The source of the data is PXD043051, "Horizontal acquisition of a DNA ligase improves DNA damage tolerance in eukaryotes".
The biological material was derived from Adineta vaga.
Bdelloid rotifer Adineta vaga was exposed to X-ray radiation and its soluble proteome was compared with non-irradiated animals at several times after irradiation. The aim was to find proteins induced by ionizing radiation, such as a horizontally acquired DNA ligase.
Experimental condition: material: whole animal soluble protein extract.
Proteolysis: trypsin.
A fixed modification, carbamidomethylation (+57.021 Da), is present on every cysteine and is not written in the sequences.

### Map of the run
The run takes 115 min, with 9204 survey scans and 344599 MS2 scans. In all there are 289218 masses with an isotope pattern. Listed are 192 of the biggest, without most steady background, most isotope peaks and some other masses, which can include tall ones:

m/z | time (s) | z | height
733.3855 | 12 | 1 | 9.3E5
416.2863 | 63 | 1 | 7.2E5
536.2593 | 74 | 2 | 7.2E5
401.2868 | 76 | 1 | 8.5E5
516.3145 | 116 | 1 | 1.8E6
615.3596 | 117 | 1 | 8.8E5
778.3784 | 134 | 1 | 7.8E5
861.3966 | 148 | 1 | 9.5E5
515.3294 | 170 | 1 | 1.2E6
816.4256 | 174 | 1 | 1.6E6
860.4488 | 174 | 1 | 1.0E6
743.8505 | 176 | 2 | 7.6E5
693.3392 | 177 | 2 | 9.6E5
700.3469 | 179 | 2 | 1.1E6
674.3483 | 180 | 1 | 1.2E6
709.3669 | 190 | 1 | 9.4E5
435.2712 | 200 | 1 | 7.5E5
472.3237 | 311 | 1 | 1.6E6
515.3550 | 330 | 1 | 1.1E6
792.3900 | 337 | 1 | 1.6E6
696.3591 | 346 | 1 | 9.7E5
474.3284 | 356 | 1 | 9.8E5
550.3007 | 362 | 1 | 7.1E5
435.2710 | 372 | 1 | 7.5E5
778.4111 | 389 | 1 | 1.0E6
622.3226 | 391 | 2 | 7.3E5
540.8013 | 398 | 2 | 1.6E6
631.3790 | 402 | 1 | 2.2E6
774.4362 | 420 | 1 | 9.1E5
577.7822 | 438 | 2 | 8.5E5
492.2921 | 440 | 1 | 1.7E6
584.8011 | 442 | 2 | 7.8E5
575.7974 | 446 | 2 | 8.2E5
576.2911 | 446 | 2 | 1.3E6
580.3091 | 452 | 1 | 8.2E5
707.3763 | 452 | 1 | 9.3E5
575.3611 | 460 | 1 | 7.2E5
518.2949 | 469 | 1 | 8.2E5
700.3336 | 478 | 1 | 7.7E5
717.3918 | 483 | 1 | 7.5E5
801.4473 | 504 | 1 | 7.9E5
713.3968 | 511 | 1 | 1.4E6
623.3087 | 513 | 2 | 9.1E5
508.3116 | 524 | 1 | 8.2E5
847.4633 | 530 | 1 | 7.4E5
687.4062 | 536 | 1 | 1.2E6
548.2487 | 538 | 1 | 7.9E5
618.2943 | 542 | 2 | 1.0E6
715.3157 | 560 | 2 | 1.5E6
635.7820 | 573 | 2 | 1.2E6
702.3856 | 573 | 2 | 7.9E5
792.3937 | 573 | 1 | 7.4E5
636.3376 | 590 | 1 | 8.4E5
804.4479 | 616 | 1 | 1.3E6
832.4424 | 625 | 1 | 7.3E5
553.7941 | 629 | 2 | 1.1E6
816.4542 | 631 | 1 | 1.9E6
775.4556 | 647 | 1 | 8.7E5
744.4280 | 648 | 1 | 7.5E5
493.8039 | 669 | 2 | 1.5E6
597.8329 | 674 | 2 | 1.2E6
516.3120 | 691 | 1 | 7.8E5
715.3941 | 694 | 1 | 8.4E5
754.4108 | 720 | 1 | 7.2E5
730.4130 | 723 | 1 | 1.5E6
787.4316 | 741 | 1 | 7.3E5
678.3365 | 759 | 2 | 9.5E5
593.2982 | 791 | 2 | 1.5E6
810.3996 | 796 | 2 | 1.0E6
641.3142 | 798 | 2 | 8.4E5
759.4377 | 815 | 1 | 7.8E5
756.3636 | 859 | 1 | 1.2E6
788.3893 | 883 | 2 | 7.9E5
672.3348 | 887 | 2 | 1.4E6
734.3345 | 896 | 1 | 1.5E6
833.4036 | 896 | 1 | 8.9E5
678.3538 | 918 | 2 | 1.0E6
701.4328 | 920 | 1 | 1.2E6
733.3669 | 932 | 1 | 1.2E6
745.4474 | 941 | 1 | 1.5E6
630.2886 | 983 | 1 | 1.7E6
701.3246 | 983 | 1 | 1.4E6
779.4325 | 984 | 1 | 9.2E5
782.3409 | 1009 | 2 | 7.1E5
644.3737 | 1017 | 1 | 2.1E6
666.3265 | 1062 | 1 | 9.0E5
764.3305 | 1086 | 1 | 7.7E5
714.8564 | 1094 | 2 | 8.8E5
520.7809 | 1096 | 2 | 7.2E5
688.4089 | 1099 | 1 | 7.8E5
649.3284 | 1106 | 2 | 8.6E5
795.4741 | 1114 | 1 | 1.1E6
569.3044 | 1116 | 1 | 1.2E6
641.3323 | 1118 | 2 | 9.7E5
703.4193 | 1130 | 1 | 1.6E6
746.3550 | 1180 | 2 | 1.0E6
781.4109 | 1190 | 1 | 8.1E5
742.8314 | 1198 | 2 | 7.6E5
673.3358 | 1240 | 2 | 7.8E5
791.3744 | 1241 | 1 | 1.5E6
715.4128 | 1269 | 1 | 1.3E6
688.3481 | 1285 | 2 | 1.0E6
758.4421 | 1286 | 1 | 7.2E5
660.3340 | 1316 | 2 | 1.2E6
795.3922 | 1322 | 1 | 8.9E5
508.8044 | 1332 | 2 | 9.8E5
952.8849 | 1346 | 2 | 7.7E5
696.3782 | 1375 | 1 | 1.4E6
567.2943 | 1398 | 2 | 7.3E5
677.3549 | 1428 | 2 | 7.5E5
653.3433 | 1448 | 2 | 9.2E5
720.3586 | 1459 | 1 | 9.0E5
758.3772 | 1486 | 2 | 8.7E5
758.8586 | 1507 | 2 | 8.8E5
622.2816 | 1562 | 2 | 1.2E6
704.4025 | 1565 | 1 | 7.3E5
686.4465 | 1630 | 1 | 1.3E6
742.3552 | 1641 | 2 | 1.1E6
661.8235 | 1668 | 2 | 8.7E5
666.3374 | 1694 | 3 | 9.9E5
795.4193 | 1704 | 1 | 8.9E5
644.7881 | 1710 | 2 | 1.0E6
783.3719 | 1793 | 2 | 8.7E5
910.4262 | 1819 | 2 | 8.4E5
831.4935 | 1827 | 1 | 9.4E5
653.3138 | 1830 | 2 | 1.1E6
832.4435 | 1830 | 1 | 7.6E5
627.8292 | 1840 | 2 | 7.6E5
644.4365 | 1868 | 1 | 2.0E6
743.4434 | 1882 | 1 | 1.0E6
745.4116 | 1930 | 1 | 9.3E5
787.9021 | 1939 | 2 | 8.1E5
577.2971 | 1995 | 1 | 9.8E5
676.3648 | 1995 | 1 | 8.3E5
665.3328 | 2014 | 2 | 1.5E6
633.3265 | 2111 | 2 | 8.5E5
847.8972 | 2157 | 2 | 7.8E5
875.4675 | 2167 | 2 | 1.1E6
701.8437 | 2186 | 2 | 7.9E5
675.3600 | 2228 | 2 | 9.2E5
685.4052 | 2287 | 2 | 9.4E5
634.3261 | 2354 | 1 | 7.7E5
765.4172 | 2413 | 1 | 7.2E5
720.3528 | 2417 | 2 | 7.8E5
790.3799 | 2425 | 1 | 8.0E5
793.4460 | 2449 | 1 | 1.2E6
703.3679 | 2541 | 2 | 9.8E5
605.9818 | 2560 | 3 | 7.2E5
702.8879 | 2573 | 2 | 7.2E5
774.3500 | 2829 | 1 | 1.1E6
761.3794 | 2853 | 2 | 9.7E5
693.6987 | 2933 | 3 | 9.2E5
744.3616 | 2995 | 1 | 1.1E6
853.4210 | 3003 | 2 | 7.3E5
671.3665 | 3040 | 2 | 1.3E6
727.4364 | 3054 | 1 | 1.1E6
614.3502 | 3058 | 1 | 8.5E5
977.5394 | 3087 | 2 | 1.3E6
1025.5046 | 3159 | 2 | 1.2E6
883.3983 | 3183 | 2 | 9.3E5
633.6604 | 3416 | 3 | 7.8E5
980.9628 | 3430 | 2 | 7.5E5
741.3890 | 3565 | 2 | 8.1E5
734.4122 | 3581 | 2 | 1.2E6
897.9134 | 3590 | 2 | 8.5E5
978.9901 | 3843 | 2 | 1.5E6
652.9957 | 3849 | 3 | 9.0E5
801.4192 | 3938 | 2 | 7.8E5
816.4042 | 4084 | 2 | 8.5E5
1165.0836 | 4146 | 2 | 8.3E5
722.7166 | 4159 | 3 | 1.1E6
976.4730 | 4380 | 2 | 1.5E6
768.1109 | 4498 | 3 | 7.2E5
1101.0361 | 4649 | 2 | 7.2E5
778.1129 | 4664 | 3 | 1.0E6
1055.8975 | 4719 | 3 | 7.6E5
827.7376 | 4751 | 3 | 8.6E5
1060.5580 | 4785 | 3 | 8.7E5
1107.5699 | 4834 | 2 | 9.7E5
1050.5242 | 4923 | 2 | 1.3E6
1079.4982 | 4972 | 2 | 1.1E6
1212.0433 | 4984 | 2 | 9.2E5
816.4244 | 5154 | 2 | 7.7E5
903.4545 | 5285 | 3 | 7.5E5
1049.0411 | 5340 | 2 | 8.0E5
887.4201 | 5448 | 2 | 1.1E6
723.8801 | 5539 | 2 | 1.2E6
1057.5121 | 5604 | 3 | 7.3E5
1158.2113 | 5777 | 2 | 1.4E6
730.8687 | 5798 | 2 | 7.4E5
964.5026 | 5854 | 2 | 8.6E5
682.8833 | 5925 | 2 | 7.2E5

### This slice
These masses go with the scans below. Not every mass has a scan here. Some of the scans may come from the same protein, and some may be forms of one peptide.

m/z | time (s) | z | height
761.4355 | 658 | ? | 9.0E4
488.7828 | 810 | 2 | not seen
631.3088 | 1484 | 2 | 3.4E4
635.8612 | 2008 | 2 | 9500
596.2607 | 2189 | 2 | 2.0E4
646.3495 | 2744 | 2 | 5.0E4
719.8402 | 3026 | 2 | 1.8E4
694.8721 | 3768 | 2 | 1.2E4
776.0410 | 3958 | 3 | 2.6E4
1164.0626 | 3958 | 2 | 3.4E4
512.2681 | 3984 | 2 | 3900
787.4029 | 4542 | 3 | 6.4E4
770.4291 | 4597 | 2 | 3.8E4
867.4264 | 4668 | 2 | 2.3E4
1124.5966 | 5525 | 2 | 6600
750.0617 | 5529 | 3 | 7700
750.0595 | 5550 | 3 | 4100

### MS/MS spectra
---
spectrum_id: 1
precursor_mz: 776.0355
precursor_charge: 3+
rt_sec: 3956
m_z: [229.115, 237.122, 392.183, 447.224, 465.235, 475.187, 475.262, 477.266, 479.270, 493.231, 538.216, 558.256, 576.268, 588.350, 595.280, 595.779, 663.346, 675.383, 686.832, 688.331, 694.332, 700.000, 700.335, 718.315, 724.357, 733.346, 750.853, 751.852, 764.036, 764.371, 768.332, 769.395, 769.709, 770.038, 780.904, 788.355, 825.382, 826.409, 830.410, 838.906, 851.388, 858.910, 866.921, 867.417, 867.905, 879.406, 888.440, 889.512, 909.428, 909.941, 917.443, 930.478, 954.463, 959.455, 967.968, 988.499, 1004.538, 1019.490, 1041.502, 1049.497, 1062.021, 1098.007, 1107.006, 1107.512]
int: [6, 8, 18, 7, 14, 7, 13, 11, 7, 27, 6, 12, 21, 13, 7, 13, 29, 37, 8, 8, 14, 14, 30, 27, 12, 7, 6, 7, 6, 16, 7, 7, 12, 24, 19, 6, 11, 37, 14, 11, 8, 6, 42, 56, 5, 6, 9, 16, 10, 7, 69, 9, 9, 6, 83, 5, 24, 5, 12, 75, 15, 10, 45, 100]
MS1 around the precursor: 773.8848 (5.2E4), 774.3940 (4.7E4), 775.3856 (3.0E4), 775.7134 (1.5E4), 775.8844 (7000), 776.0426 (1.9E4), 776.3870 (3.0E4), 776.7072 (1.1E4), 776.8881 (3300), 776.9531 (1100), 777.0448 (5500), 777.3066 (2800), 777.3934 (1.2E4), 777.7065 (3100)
Fragment ions: 1107.512 [y19++ isotope], 967.968 [y17++], 1049.497 [y18++], 917.443 [y16++], 867.417 [y15++ isotope], 1107.006 [y19++], 866.921 [y15++], 826.409 [y7], 700.335 [y18+++ isotope], 663.346 [y6], 493.231 [b4], 770.038 [prec-H2O+++], 576.268 [b5-H2O], 780.904 [y13++], 392.183 [b3], 700.000 [y18+++], 465.235 [a4], 724.357 [y12++], 477.266 [y5], 1098.007 [y19-H2O++], 954.463 [y8], 686.832 [b12++], 229.115 [b2], 750.853 [b13++], 959.455 [y17-NH3++], 879.406 [b8]
Putative IDs:
  IDYTTGDLHENLQYWTAASK: high
From: a variant or close relative of Endo-beta-1,2-glucanase SGL domain-containing protein (EDS130_LOCUS24099, A0A814UTN9, Adineta ricciae)

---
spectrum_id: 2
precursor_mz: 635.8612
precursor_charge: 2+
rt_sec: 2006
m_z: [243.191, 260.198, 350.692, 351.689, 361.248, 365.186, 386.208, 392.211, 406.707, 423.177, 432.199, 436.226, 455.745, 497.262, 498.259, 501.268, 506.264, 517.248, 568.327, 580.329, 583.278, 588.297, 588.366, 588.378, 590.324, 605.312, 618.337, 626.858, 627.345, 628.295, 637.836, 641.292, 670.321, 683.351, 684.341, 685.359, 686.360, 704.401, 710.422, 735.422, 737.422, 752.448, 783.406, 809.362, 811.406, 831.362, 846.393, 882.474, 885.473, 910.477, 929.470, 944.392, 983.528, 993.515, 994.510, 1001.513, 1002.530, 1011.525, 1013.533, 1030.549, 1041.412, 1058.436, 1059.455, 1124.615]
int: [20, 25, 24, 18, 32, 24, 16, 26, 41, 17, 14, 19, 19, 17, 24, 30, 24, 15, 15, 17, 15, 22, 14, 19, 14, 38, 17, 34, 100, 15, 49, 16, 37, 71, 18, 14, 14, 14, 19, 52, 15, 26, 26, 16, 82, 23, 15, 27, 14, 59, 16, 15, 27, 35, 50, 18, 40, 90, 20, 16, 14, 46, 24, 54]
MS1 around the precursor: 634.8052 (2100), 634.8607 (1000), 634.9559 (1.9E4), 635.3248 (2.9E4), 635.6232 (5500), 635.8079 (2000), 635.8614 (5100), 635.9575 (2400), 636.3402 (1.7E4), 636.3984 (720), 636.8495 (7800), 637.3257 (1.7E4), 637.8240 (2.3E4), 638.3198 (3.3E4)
Fragment ions: 627.345 [prec-NH3++], 1011.525 [b9], 811.406 [b7], 683.351 [b6], 910.477 [b8], 1124.615 [b10], 994.510 [b9-NH3], 993.515 [b9-H2O], 626.858 [prec-H2O++], 361.248 [y3], 501.268 [y9++], 983.528 [y9-H2O], 260.198 [y2], 506.264 [b9++], 455.745 [b8++], 1001.513 [y9], 497.262 [b9-H2O++], 641.292 [internal-PSNDQV], 568.327 [b5], 686.360 [y6-NH3], 588.366 [y5]
Putative IDs:
  LRPSNDQVTIK: high
From: Tr-type G domain-containing protein (EDS130_LOCUS22261, A0A814SFM2, Adineta ricciae)

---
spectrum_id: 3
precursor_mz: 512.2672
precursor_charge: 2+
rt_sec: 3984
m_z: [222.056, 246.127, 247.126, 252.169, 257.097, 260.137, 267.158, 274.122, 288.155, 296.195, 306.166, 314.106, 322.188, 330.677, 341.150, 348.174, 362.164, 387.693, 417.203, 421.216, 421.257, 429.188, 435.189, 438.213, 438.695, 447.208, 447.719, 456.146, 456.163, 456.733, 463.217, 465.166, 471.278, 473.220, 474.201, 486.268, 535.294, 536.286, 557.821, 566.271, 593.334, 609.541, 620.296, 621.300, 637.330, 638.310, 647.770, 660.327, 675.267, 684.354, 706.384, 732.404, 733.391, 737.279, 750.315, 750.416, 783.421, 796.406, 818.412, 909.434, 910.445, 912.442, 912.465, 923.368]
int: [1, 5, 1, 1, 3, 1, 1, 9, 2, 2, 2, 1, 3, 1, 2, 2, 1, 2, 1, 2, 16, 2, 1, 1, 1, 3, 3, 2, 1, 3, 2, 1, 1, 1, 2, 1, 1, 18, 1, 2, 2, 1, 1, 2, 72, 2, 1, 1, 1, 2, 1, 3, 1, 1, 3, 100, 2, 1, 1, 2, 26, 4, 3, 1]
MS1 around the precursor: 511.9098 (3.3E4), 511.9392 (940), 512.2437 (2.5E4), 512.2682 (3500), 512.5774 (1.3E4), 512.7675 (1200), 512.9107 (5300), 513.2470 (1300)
Fragment ions: 750.416 [y6], 637.330 [y5], 910.445 [y7], 536.286 [y4], 421.257 [y3], 274.122 [b2], 246.127 [a2], 322.188 [y2], 732.404 [y6-H2O], 463.217 [internal-TDVF], 733.391 [y6-NH3]
Putative IDs:
  LCITDVFR: high
From: Tr-type G domain-containing protein (EDS130_LOCUS22261, A0A814SFM2, Adineta ricciae)

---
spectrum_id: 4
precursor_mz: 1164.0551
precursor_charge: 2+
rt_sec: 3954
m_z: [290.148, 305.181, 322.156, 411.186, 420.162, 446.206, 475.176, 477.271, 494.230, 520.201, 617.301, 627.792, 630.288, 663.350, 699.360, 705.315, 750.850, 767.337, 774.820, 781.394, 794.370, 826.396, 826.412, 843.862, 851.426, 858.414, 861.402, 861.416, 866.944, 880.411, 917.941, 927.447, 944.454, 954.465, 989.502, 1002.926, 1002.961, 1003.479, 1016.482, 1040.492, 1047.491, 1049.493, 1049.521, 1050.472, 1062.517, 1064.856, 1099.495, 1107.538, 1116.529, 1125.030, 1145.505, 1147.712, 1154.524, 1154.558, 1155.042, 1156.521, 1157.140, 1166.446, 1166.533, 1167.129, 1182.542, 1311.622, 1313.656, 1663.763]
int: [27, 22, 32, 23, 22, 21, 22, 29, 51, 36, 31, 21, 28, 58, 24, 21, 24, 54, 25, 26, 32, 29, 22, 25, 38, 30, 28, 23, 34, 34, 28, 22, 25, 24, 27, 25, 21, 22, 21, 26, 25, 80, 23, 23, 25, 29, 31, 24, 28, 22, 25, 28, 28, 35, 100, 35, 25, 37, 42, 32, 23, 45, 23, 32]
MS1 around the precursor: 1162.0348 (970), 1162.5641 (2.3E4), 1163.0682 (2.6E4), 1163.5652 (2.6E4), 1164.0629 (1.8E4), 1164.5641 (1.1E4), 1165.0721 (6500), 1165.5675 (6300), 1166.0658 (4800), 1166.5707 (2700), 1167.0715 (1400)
Fragment ions: 1155.042 [prec-NH3++], 1049.493 [y18++], 663.350 [y6], 1154.558 [prec-H2O++], 1663.763 [b14], 858.414 [y15-NH3++], 477.271 [y5], 861.402 [b8-H2O], 630.288 [b11++], 1040.492 [y18-H2O++], 1145.505 [b10], 954.465 [y8], 750.850 [b13++], 1049.521 [y9-H2O], 826.412 [y7], 305.181 [y3], 1002.961 [b17-NH3++], 1016.482 [b9]
Putative IDs:
  IDYTTGDLHENLQYWTAASK as its M+1 isotope: fairly high
From: a variant or close relative of Endo-beta-1,2-glucanase SGL domain-containing protein (EDS130_LOCUS24099, A0A814UTN9, Adineta ricciae)

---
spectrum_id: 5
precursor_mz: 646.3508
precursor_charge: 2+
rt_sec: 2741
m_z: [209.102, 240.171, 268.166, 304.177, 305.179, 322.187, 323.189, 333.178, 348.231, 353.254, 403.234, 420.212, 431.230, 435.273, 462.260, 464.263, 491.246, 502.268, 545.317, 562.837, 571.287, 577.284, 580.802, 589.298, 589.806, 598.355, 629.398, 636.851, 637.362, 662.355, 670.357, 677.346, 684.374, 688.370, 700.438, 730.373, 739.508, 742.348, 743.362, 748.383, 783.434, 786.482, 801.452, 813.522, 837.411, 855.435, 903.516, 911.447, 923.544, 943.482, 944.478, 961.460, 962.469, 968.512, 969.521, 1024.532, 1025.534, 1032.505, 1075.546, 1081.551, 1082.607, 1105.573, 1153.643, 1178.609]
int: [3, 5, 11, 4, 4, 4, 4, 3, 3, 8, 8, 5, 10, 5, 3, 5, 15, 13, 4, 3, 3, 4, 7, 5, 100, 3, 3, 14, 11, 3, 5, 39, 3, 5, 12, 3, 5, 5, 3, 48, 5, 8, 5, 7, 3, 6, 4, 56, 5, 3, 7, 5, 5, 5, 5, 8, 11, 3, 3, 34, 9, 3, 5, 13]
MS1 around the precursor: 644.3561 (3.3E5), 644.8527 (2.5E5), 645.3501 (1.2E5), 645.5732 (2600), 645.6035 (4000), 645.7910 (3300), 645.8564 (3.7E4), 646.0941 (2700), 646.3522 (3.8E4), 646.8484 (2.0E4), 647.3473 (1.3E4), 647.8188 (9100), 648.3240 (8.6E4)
Fragment ions: 589.806 [y12++], 911.447 [y9], 748.383 [y8], 677.346 [y7], 1081.551 [y11], 491.246 [y5], 502.268 [internal-PGLYA], 1178.609 [y12], 268.166 [b3], 1025.534 [y10 isotope], 431.230 [internal-PGLY], 1024.532 [y10], 580.802 [y12-H2O++], 420.212 [y4], 801.452 [b8], 783.434 [b8-H2O], 240.171 [a3], 589.298 [internal-PGLYAS], 333.178 [y3], 684.374 [b7-H2O], 730.373 [y8-H2O]
Putative IDs:
  IPGLYASVASDAK: high
From: Endo-beta-1,2-glucanase SGL domain-containing protein (EDS130_LOCUS24099, A0A814UTN9, Adineta ricciae)

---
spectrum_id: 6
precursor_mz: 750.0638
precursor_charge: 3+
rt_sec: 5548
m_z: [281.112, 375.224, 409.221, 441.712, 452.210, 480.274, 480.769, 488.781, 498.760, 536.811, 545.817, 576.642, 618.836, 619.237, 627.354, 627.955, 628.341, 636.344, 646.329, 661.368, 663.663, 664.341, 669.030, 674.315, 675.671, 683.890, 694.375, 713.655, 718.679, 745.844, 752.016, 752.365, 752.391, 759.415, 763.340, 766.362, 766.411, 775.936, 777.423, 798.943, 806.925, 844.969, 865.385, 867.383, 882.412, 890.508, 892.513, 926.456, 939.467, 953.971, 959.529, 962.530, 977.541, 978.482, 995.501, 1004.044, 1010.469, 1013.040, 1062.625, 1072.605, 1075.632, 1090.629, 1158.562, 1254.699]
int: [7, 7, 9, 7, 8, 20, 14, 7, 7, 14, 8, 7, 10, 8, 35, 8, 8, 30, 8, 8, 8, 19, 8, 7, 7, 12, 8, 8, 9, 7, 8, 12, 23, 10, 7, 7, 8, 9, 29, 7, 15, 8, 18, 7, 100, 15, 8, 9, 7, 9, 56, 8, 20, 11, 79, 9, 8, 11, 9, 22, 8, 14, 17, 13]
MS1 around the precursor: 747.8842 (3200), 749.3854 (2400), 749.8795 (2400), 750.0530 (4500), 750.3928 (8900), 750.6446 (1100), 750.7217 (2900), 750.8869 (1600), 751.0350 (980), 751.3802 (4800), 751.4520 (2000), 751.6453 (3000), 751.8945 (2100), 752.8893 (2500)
Fragment ions: 882.412 [y7], 995.501 [y8], 959.529 [b9-H2O], 627.354 [b11++], 636.344 [a6], 777.423 [b7], 1072.605 [b10-H2O], 480.274 [b9-H2O++], 977.541 [b9], 664.341 [b6], 865.385 [y7-NH3], 1158.562 [y9], 890.508 [b8], 1090.629 [b10], 480.769 [b9-NH3++], 536.811 [b10-H2O++], 683.890 [b12++], 978.482 [y8-NH3], 759.415 [b7-H2O], 618.836 [b11-NH3++], 409.221 [y3], 1062.625 [a10], 545.817 [b10++], 646.329 [b6-H2O], 441.712 [y7++]
Putative IDs:
  EALHVNILSLYLMD[Methyl]NVYAR: very low
  EALHVNILSLYLMDNVYAR[Methyl]: very low
These differ only in where the modification sits.
From: Endo-beta-1,2-glucanase SGL domain-containing protein (EDS130_LOCUS24099, A0A814UTN9, Adineta ricciae), if the peptide is right

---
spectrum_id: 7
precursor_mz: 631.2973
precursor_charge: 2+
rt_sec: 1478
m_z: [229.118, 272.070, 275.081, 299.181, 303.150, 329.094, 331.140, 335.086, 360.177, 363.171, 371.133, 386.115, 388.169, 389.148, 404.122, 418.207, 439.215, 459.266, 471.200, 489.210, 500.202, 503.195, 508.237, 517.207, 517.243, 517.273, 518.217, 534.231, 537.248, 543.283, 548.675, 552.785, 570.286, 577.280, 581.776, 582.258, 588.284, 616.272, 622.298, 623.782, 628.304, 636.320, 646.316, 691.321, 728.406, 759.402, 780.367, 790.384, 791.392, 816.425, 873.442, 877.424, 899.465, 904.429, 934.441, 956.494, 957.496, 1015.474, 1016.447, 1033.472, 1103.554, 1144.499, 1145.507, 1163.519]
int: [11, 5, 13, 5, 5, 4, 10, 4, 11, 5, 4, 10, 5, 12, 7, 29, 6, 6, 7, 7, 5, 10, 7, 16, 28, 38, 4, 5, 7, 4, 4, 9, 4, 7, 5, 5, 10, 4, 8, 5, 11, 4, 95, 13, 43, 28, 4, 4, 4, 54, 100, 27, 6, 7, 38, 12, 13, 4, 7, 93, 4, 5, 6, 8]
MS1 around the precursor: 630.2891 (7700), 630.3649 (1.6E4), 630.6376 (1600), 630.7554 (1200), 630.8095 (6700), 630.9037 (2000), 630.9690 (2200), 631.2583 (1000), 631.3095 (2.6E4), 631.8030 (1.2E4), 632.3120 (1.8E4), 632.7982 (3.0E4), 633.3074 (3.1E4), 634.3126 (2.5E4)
Fragment ions: no assignments
Putative IDs: no confident match

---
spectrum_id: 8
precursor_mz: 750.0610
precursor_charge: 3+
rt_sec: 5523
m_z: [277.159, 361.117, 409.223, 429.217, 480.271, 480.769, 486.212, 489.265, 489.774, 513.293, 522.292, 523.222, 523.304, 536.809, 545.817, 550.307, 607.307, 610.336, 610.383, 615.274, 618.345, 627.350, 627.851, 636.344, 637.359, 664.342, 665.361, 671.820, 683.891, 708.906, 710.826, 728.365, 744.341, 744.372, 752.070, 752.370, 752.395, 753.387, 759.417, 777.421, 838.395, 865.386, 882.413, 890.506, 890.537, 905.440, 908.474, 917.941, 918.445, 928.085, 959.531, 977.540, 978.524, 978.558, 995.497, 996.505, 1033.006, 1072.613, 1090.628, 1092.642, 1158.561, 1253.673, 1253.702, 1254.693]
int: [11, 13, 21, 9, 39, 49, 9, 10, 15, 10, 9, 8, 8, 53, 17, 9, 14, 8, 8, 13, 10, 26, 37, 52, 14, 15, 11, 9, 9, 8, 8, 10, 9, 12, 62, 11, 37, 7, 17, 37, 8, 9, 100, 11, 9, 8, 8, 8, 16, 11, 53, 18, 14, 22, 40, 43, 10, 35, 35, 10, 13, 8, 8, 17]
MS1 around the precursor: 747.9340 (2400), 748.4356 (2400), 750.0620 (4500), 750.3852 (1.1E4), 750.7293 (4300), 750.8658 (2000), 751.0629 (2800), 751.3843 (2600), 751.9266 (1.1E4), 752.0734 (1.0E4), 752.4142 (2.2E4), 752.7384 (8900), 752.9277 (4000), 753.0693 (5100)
Fragment ions: 882.413 [y7], 959.531 [b9-H2O], 536.809 [b10-H2O++], 636.344 [a6], 996.505 [y8 isotope], 995.497 [y8], 480.271 [b9-H2O++], 627.851 [b11++ isotope], 777.421 [b7], 1090.628 [b10], 1072.613 [b10-H2O], 627.350 [b11++], 409.223 [y3], 977.540 [b9], 545.817 [b10++], 759.417 [b7-H2O], 664.342 [b6], 1158.561 [y9], 890.506 [b8], 618.345 [b11-H2O++], 683.891 [b12++], 865.386 [y7-NH3], 1253.702 [b11]
Putative IDs:
  EALHVNILSLYLMD[Methyl]NVYAR: low
  EALHVNILSLYLMDNVYAR[Methyl]: very low
These differ only in where the modification sits.
From: Endo-beta-1,2-glucanase SGL domain-containing protein (EDS130_LOCUS24099, A0A814UTN9, Adineta ricciae), if the peptide is right

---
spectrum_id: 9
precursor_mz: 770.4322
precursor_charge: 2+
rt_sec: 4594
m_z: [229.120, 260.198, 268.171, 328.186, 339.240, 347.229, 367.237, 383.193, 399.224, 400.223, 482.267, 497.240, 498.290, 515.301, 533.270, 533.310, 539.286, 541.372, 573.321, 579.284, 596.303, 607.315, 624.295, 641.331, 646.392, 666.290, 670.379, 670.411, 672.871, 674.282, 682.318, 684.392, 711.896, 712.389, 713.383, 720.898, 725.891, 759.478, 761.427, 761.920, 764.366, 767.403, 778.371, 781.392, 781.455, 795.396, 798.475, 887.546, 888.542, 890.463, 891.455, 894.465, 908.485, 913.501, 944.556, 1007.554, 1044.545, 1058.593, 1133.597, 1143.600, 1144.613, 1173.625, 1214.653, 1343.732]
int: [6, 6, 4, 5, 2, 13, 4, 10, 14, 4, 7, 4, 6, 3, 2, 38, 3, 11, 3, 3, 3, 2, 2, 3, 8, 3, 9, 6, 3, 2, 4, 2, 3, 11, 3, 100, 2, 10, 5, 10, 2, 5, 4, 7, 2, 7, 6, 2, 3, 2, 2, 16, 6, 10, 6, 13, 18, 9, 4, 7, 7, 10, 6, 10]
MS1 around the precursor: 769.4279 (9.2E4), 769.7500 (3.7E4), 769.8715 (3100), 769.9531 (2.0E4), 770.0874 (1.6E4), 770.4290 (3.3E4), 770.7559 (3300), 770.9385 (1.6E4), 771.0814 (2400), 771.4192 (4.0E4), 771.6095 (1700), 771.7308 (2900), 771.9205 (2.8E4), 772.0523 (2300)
Fragment ions: 720.898 [y13++], 533.310 [y4], 894.465 [b9], 347.229 [y3], 1007.554 [b10], 712.389 [y13-NH3++], 383.193 [internal-PGLD], 1173.625 [y10], 1343.732 [y12], 759.478 [y6], 761.920 [prec-NH3++], 1058.593 [y9], 646.392 [y5], 482.267 [b5], 781.392 [b8], 944.556 [y8], 260.198 [y2], 229.120 [internal-LD], 761.427 [prec-H2O++], 367.237 [b4], 711.896 [y13-H2O++], 579.284 [b6-NH3], 596.303 [b6], 515.301 [y4-H2O], 764.366 [b8-NH3], 887.546 [y7], 339.240 [a4]
Putative IDs:
  VPGLDNGQLIWSIK: high
From: a variant or close relative of Endo-beta-1,2-glucanase SGL domain-containing protein (EDS130_LOCUS24099, A0A814UTN9, Adineta ricciae)

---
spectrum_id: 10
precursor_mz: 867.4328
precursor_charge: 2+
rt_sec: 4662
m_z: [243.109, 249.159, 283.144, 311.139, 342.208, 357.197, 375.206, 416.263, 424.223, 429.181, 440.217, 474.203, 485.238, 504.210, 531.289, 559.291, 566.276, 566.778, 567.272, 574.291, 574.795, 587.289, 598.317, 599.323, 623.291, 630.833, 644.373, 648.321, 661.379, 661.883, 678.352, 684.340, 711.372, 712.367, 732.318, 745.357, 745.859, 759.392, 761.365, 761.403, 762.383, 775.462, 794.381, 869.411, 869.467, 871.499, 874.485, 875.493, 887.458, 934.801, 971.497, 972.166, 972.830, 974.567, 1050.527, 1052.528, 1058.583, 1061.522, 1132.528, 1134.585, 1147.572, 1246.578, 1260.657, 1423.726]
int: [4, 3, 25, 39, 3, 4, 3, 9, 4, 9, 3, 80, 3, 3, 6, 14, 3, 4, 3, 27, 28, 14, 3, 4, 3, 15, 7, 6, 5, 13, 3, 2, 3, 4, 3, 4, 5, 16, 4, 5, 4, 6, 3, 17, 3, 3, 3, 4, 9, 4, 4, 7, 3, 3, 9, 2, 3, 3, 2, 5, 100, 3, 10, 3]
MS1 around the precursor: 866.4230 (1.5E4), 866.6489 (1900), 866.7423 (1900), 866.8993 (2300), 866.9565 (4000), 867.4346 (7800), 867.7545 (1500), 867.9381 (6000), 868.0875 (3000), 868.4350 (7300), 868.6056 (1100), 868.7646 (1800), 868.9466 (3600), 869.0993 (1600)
Fragment ions: 1147.572 [y9], 474.203 [b3], 311.139 [b2], 574.795 [y9++ isotope], 574.291 [y9++], 283.144 [a2], 630.833 [y10++], 587.289 [b4], 559.291 [a4], 1260.657 [y10], 887.458 [y7], 416.263 [y3], 1050.527 [y8], 644.373 [y5], 531.289 [y4], 712.367 [y11++], 424.223 [internal-FYL], 504.210 [internal-PYQD], 1423.726 [y11], 732.318 [internal-PYQDID], 684.340 [b5]
Putative IDs:
  YFYLPYQDIDLQR: high
From: Endo-beta-1,2-glucanase SGL domain-containing protein (EDS130_LOCUS24099, A0A814UTN9, Adineta ricciae)

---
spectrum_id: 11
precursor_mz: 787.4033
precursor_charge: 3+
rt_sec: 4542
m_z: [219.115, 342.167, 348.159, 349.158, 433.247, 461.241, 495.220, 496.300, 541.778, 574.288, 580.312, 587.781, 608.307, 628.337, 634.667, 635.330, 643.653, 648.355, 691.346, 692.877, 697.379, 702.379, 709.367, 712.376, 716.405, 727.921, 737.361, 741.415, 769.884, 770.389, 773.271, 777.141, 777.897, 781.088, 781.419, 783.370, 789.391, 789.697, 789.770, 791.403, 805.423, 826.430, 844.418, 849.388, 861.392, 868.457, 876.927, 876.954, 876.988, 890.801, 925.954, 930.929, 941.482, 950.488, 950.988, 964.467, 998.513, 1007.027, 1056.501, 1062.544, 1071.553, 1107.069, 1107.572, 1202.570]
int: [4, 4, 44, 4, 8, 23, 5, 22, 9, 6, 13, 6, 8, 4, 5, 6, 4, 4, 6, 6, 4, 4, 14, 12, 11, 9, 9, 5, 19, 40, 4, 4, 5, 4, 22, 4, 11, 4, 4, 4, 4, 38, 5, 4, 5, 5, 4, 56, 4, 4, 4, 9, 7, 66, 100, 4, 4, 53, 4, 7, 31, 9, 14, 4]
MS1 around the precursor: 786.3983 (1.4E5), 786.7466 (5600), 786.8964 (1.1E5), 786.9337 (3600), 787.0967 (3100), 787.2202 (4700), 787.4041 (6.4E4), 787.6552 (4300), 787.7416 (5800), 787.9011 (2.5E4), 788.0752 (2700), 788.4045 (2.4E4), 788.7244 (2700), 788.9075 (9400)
Fragment ions: no assignments
Putative IDs: no confident match

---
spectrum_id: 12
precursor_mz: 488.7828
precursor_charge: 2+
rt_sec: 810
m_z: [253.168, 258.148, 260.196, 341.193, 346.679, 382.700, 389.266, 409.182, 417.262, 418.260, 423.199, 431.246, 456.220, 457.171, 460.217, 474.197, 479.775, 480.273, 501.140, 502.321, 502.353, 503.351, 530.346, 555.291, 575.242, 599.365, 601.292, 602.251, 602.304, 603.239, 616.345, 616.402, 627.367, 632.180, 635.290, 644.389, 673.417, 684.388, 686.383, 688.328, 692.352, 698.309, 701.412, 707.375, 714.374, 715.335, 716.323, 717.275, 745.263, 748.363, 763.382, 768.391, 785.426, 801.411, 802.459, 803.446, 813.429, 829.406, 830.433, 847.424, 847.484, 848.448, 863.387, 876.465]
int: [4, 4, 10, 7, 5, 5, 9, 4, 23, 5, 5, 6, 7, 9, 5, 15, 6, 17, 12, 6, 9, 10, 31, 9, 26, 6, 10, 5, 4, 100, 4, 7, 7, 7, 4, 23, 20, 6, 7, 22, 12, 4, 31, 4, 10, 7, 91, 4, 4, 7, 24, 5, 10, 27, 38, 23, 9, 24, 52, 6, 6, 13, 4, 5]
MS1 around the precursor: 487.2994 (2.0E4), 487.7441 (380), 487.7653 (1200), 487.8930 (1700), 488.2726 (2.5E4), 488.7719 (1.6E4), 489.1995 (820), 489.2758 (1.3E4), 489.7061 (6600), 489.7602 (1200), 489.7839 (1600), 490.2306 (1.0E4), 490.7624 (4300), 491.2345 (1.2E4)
Fragment ions: 530.346 [b4], 701.412 [b6], 417.262 [b3], 644.389 [b5], 673.417 [a6], 480.273 [prec-NH3++], 502.353 [a4], 389.266 [a3], 813.429 [b7-NH3], 627.367 [b5-NH3], 479.775 [prec-H2O++], 684.388 [b6-NH3], 258.148 [y2-H2O], 253.168 [b2-NH3], 707.375 [y6]
Putative IDs:
  RLFINGEK: fairly high
From: Endo-beta-1,2-glucanase SGL domain-containing protein (EDS130_LOCUS24099, A0A814UTN9, Adineta ricciae)

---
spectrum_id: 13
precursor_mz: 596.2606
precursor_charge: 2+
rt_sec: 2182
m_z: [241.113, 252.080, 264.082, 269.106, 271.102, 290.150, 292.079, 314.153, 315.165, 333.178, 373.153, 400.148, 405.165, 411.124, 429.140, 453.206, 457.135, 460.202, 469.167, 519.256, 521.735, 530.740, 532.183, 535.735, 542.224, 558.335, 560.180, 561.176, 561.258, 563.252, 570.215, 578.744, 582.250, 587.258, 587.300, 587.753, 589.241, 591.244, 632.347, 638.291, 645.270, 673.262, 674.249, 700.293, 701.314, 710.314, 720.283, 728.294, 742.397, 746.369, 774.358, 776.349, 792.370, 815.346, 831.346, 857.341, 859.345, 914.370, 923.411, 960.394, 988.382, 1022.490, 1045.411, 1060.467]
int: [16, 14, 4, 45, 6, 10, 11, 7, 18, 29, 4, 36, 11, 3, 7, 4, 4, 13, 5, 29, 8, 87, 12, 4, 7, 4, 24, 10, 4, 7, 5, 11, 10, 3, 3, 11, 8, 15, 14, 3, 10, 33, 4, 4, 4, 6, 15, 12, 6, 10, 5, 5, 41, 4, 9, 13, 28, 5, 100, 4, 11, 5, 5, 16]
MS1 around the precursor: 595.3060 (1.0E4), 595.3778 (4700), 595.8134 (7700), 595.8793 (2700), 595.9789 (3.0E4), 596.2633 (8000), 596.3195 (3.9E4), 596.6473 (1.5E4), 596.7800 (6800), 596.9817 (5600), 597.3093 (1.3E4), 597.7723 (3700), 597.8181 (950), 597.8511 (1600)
Fragment ions: 923.411 [y7], 530.740 [y8++], 269.106 [b2], 792.370 [y6], 400.148 [b3], 673.262 [b5], 519.256 [y4], 333.178 [y3], 859.345 [b6], 560.180 [b4], 315.165 [y3-H2O], 241.113 [a2], 1060.467 [y8], 591.244 [internal-MCLW], 632.347 [y5], 460.202 [internal-CLW], 532.183 [a4], 988.382 [b7], 292.079 [internal-MC], 587.753 [prec-NH3++], 405.165 [internal-MCL], 645.270 [a5], 831.346 [a6], 521.735 [y8-H2O++], 589.241 [internal-CLWE], 429.140 [internal-HMC], 542.224 [internal-HMCL], 1045.411 [b8], 774.358 [y6-H2O], 373.153 [internal-WEG], 264.082 [internal-MC-CO], 960.394 [a7], 453.206 [y7-H2O++], 587.258 [prec-H2O++]
Putative IDs:
  MHMCLWEGK: high
From: Endo-beta-1,2-glucanase SGL domain-containing protein (EDS130_LOCUS24099, A0A814UTN9, Adineta ricciae)

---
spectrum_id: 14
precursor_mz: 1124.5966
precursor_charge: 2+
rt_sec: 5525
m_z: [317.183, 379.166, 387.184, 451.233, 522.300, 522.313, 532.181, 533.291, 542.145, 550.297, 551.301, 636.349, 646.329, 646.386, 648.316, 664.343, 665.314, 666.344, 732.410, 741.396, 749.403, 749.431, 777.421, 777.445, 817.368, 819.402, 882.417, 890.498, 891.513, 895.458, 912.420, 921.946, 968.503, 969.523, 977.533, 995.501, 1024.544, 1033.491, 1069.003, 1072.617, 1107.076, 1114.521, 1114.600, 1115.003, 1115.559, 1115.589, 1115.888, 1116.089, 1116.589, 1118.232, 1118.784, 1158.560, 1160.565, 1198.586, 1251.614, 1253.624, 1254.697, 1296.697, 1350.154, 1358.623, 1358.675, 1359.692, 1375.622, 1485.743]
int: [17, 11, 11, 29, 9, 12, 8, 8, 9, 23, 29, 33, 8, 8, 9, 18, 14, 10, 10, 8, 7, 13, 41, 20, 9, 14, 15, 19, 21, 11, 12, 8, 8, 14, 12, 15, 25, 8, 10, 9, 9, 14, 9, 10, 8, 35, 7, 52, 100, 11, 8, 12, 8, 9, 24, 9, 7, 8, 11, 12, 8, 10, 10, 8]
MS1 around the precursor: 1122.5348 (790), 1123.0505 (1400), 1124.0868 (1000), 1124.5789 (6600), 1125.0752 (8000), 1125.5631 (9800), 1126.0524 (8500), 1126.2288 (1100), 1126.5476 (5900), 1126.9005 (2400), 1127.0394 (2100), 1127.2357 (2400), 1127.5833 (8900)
Fragment ions: 1116.589 [prec-NH3++ isotope], 1116.089 [prec-NH3++], 777.421 [b7], 1115.589 [prec-H2O++], 636.349 [y5], 451.233 [b4], 1024.544 [y17++], 550.297 [b5], 890.498 [b8], 664.343 [b6], 995.501 [y8], 882.417 [y7], 749.431 [a7], 977.533 [b9], 1158.560 [y9], 522.300 [y4], 1072.617 [b10-H2O], 1253.624 [y10-H2O], 1358.675 [y11], 646.329 [b6-H2O], 749.403 [b13++]
Putative IDs:
  EALHVNILSLYLMDNVYAR[Methyl]: medium
  EALHVNILSLYLMD[Methyl]NVYAR: very low
These differ only in where the modification sits.
From: Endo-beta-1,2-glucanase SGL domain-containing protein (EDS130_LOCUS24099, A0A814UTN9, Adineta ricciae)

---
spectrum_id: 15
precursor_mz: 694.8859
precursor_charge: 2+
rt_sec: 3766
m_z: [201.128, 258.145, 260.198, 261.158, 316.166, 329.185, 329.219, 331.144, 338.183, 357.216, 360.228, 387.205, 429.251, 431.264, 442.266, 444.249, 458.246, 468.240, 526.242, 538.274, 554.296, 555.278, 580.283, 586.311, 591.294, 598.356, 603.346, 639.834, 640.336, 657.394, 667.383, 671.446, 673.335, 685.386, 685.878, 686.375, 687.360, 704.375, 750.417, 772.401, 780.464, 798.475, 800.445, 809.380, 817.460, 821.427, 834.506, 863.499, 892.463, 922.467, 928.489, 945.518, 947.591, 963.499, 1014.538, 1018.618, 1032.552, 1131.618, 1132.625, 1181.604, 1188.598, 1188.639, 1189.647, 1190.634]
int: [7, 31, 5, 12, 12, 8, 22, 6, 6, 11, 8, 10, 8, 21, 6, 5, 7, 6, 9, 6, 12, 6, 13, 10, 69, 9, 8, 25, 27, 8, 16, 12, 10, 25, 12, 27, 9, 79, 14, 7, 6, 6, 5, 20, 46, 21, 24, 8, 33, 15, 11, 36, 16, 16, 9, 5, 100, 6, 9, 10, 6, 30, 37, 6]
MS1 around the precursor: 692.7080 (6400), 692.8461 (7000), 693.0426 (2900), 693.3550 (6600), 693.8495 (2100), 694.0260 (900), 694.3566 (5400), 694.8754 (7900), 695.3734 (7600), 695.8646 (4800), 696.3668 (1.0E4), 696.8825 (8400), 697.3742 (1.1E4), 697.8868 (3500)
Fragment ions: 1032.552 [y9], 704.375 [y6], 591.294 [y5], 817.460 [y7], 1189.647 [y11 isotope], 945.518 [y8], 258.145 [b3], 1188.639 [y11], 686.375 [prec-NH3++], 685.386 [b7], 329.219 [a4], 431.264 [y4], 667.383 [b7-H2O], 261.158 [y2], 554.296 [b6-H2O], 685.878 [prec-H2O++], 357.216 [b4], 928.489 [y8-NH3], 387.205 [internal-LIC], 586.311 [y11-NH3++], 1014.538 [y9-H2O], 687.360 [y6-NH3], 329.185 [internal-SQL], 360.228 [y3], 657.394 [a7], 458.246 [internal-LICA], 780.464 [b8-H2O], 555.278 [b6-NH3], 798.475 [b8], 331.144 [internal-CAV], 442.266 [internal-SQLI], 1131.618 [y10], 800.445 [y7-NH3], 444.249 [b5]
Putative IDs:
  SLGVSQLICAVNK: high
From: Tr-type G domain-containing protein (EDS130_LOCUS22261, A0A814SFM2, Adineta ricciae)

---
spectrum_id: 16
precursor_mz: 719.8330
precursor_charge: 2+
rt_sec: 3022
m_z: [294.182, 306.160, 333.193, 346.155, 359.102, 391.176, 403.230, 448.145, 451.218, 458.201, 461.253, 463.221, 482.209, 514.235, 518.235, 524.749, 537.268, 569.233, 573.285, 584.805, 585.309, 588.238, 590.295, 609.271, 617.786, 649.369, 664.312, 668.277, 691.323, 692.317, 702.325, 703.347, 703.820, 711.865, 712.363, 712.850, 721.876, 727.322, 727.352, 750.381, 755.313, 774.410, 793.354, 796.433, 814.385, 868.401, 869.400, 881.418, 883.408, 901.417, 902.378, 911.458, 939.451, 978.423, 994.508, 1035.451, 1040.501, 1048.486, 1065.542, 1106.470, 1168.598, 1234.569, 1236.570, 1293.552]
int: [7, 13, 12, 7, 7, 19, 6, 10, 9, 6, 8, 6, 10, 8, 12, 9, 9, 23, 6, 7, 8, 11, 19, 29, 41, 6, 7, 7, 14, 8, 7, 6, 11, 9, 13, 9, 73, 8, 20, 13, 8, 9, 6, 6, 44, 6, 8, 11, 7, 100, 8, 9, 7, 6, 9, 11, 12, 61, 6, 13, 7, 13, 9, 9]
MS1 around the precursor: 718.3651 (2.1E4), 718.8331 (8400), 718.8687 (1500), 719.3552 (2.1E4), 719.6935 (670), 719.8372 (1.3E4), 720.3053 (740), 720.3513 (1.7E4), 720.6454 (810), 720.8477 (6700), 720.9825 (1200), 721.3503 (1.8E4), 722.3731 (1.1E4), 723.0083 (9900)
Fragment ions: 901.417 [y7], 1048.486 [y8], 814.385 [y6], 617.786 [y9++], 609.271 [y9-NH3++], 727.352 [y5], 590.295 [y4], 391.176 [b3], 691.323 [y10++], 1234.569 [y9], 1106.470 [b9], 333.193 [y2], 524.749 [y8++], 451.218 [y7++], 461.253 [y3], 883.408 [y7-H2O], 978.423 [b8]
Putative IDs:
  GFWFSSHEQWK: high
From: Endo-beta-1,2-glucanase SGL domain-containing protein (EDS130_LOCUS24099, A0A814UTN9, Adineta ricciae)

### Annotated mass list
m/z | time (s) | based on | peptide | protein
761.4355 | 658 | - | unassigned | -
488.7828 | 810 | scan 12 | RLFINGEK | Endo-beta-1,2-glucanase SGL domain-containing protein (A0A814UTN9)
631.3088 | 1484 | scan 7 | unassigned | -
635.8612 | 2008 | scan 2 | LRPSNDQVTIK | Tr-type G domain-containing protein (A0A814SFM2)
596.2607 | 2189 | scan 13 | MHMCLWEGK | Endo-beta-1,2-glucanase SGL domain-containing protein (A0A814UTN9)
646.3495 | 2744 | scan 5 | IPGLYASVASDAK | Endo-beta-1,2-glucanase SGL domain-containing protein (A0A814UTN9)
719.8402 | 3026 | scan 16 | GFWFSSHEQWK | Endo-beta-1,2-glucanase SGL domain-containing protein (A0A814UTN9)
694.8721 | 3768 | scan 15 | SLGVSQLICAVNK | Tr-type G domain-containing protein (A0A814SFM2)
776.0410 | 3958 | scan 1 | IDYTTGDLHENLQYWTAASK | a variant or close relative of Endo-beta-1,2-glucanase SGL domain-containing protein (A0A814UTN9)
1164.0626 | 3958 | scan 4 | IDYTTGDLHENLQYWTAASK as its M+1 isotope | a variant or close relative of Endo-beta-1,2-glucanase SGL domain-containing protein (A0A814UTN9)
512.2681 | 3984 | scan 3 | LCITDVFR | Tr-type G domain-containing protein (A0A814SFM2)
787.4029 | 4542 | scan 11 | unassigned | -
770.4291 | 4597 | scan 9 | VPGLDNGQLIWSIK | a variant or close relative of Endo-beta-1,2-glucanase SGL domain-containing protein (A0A814UTN9)
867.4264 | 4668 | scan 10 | YFYLPYQDIDLQR | Endo-beta-1,2-glucanase SGL domain-containing protein (A0A814UTN9)
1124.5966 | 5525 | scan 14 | EALHVNILSLYLMDNVYAR[Methyl] (site uncertain) | Endo-beta-1,2-glucanase SGL domain-containing protein (A0A814UTN9)
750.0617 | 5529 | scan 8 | EALHVNILSLYLMD[Methyl]NVYAR (only a guess) | Endo-beta-1,2-glucanase SGL domain-containing protein (A0A814UTN9), if the peptide is right
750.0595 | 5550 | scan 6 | EALHVNILSLYLMD[Methyl]NVYAR (only a guess) | Endo-beta-1,2-glucanase SGL domain-containing protein (A0A814UTN9), if the peptide is right

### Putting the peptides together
- Scans 1, 4, 5, 9, 10, 12, 13, 14 and 16: 8 peptides of Endo-beta-1,2-glucanase SGL domain-containing protein (EDS130_LOCUS24099, A0A814UTN9, Adineta ricciae) or of its close relatives. Scans 6 and 8 may belong here too.
- Scans 2, 3 and 15: 3 peptides of Tr-type G domain-containing protein (EDS130_LOCUS22261, A0A814SFM2, Adineta ricciae). These scans cover residues 356-368, 464-471 and 499-509 of its 810 residues.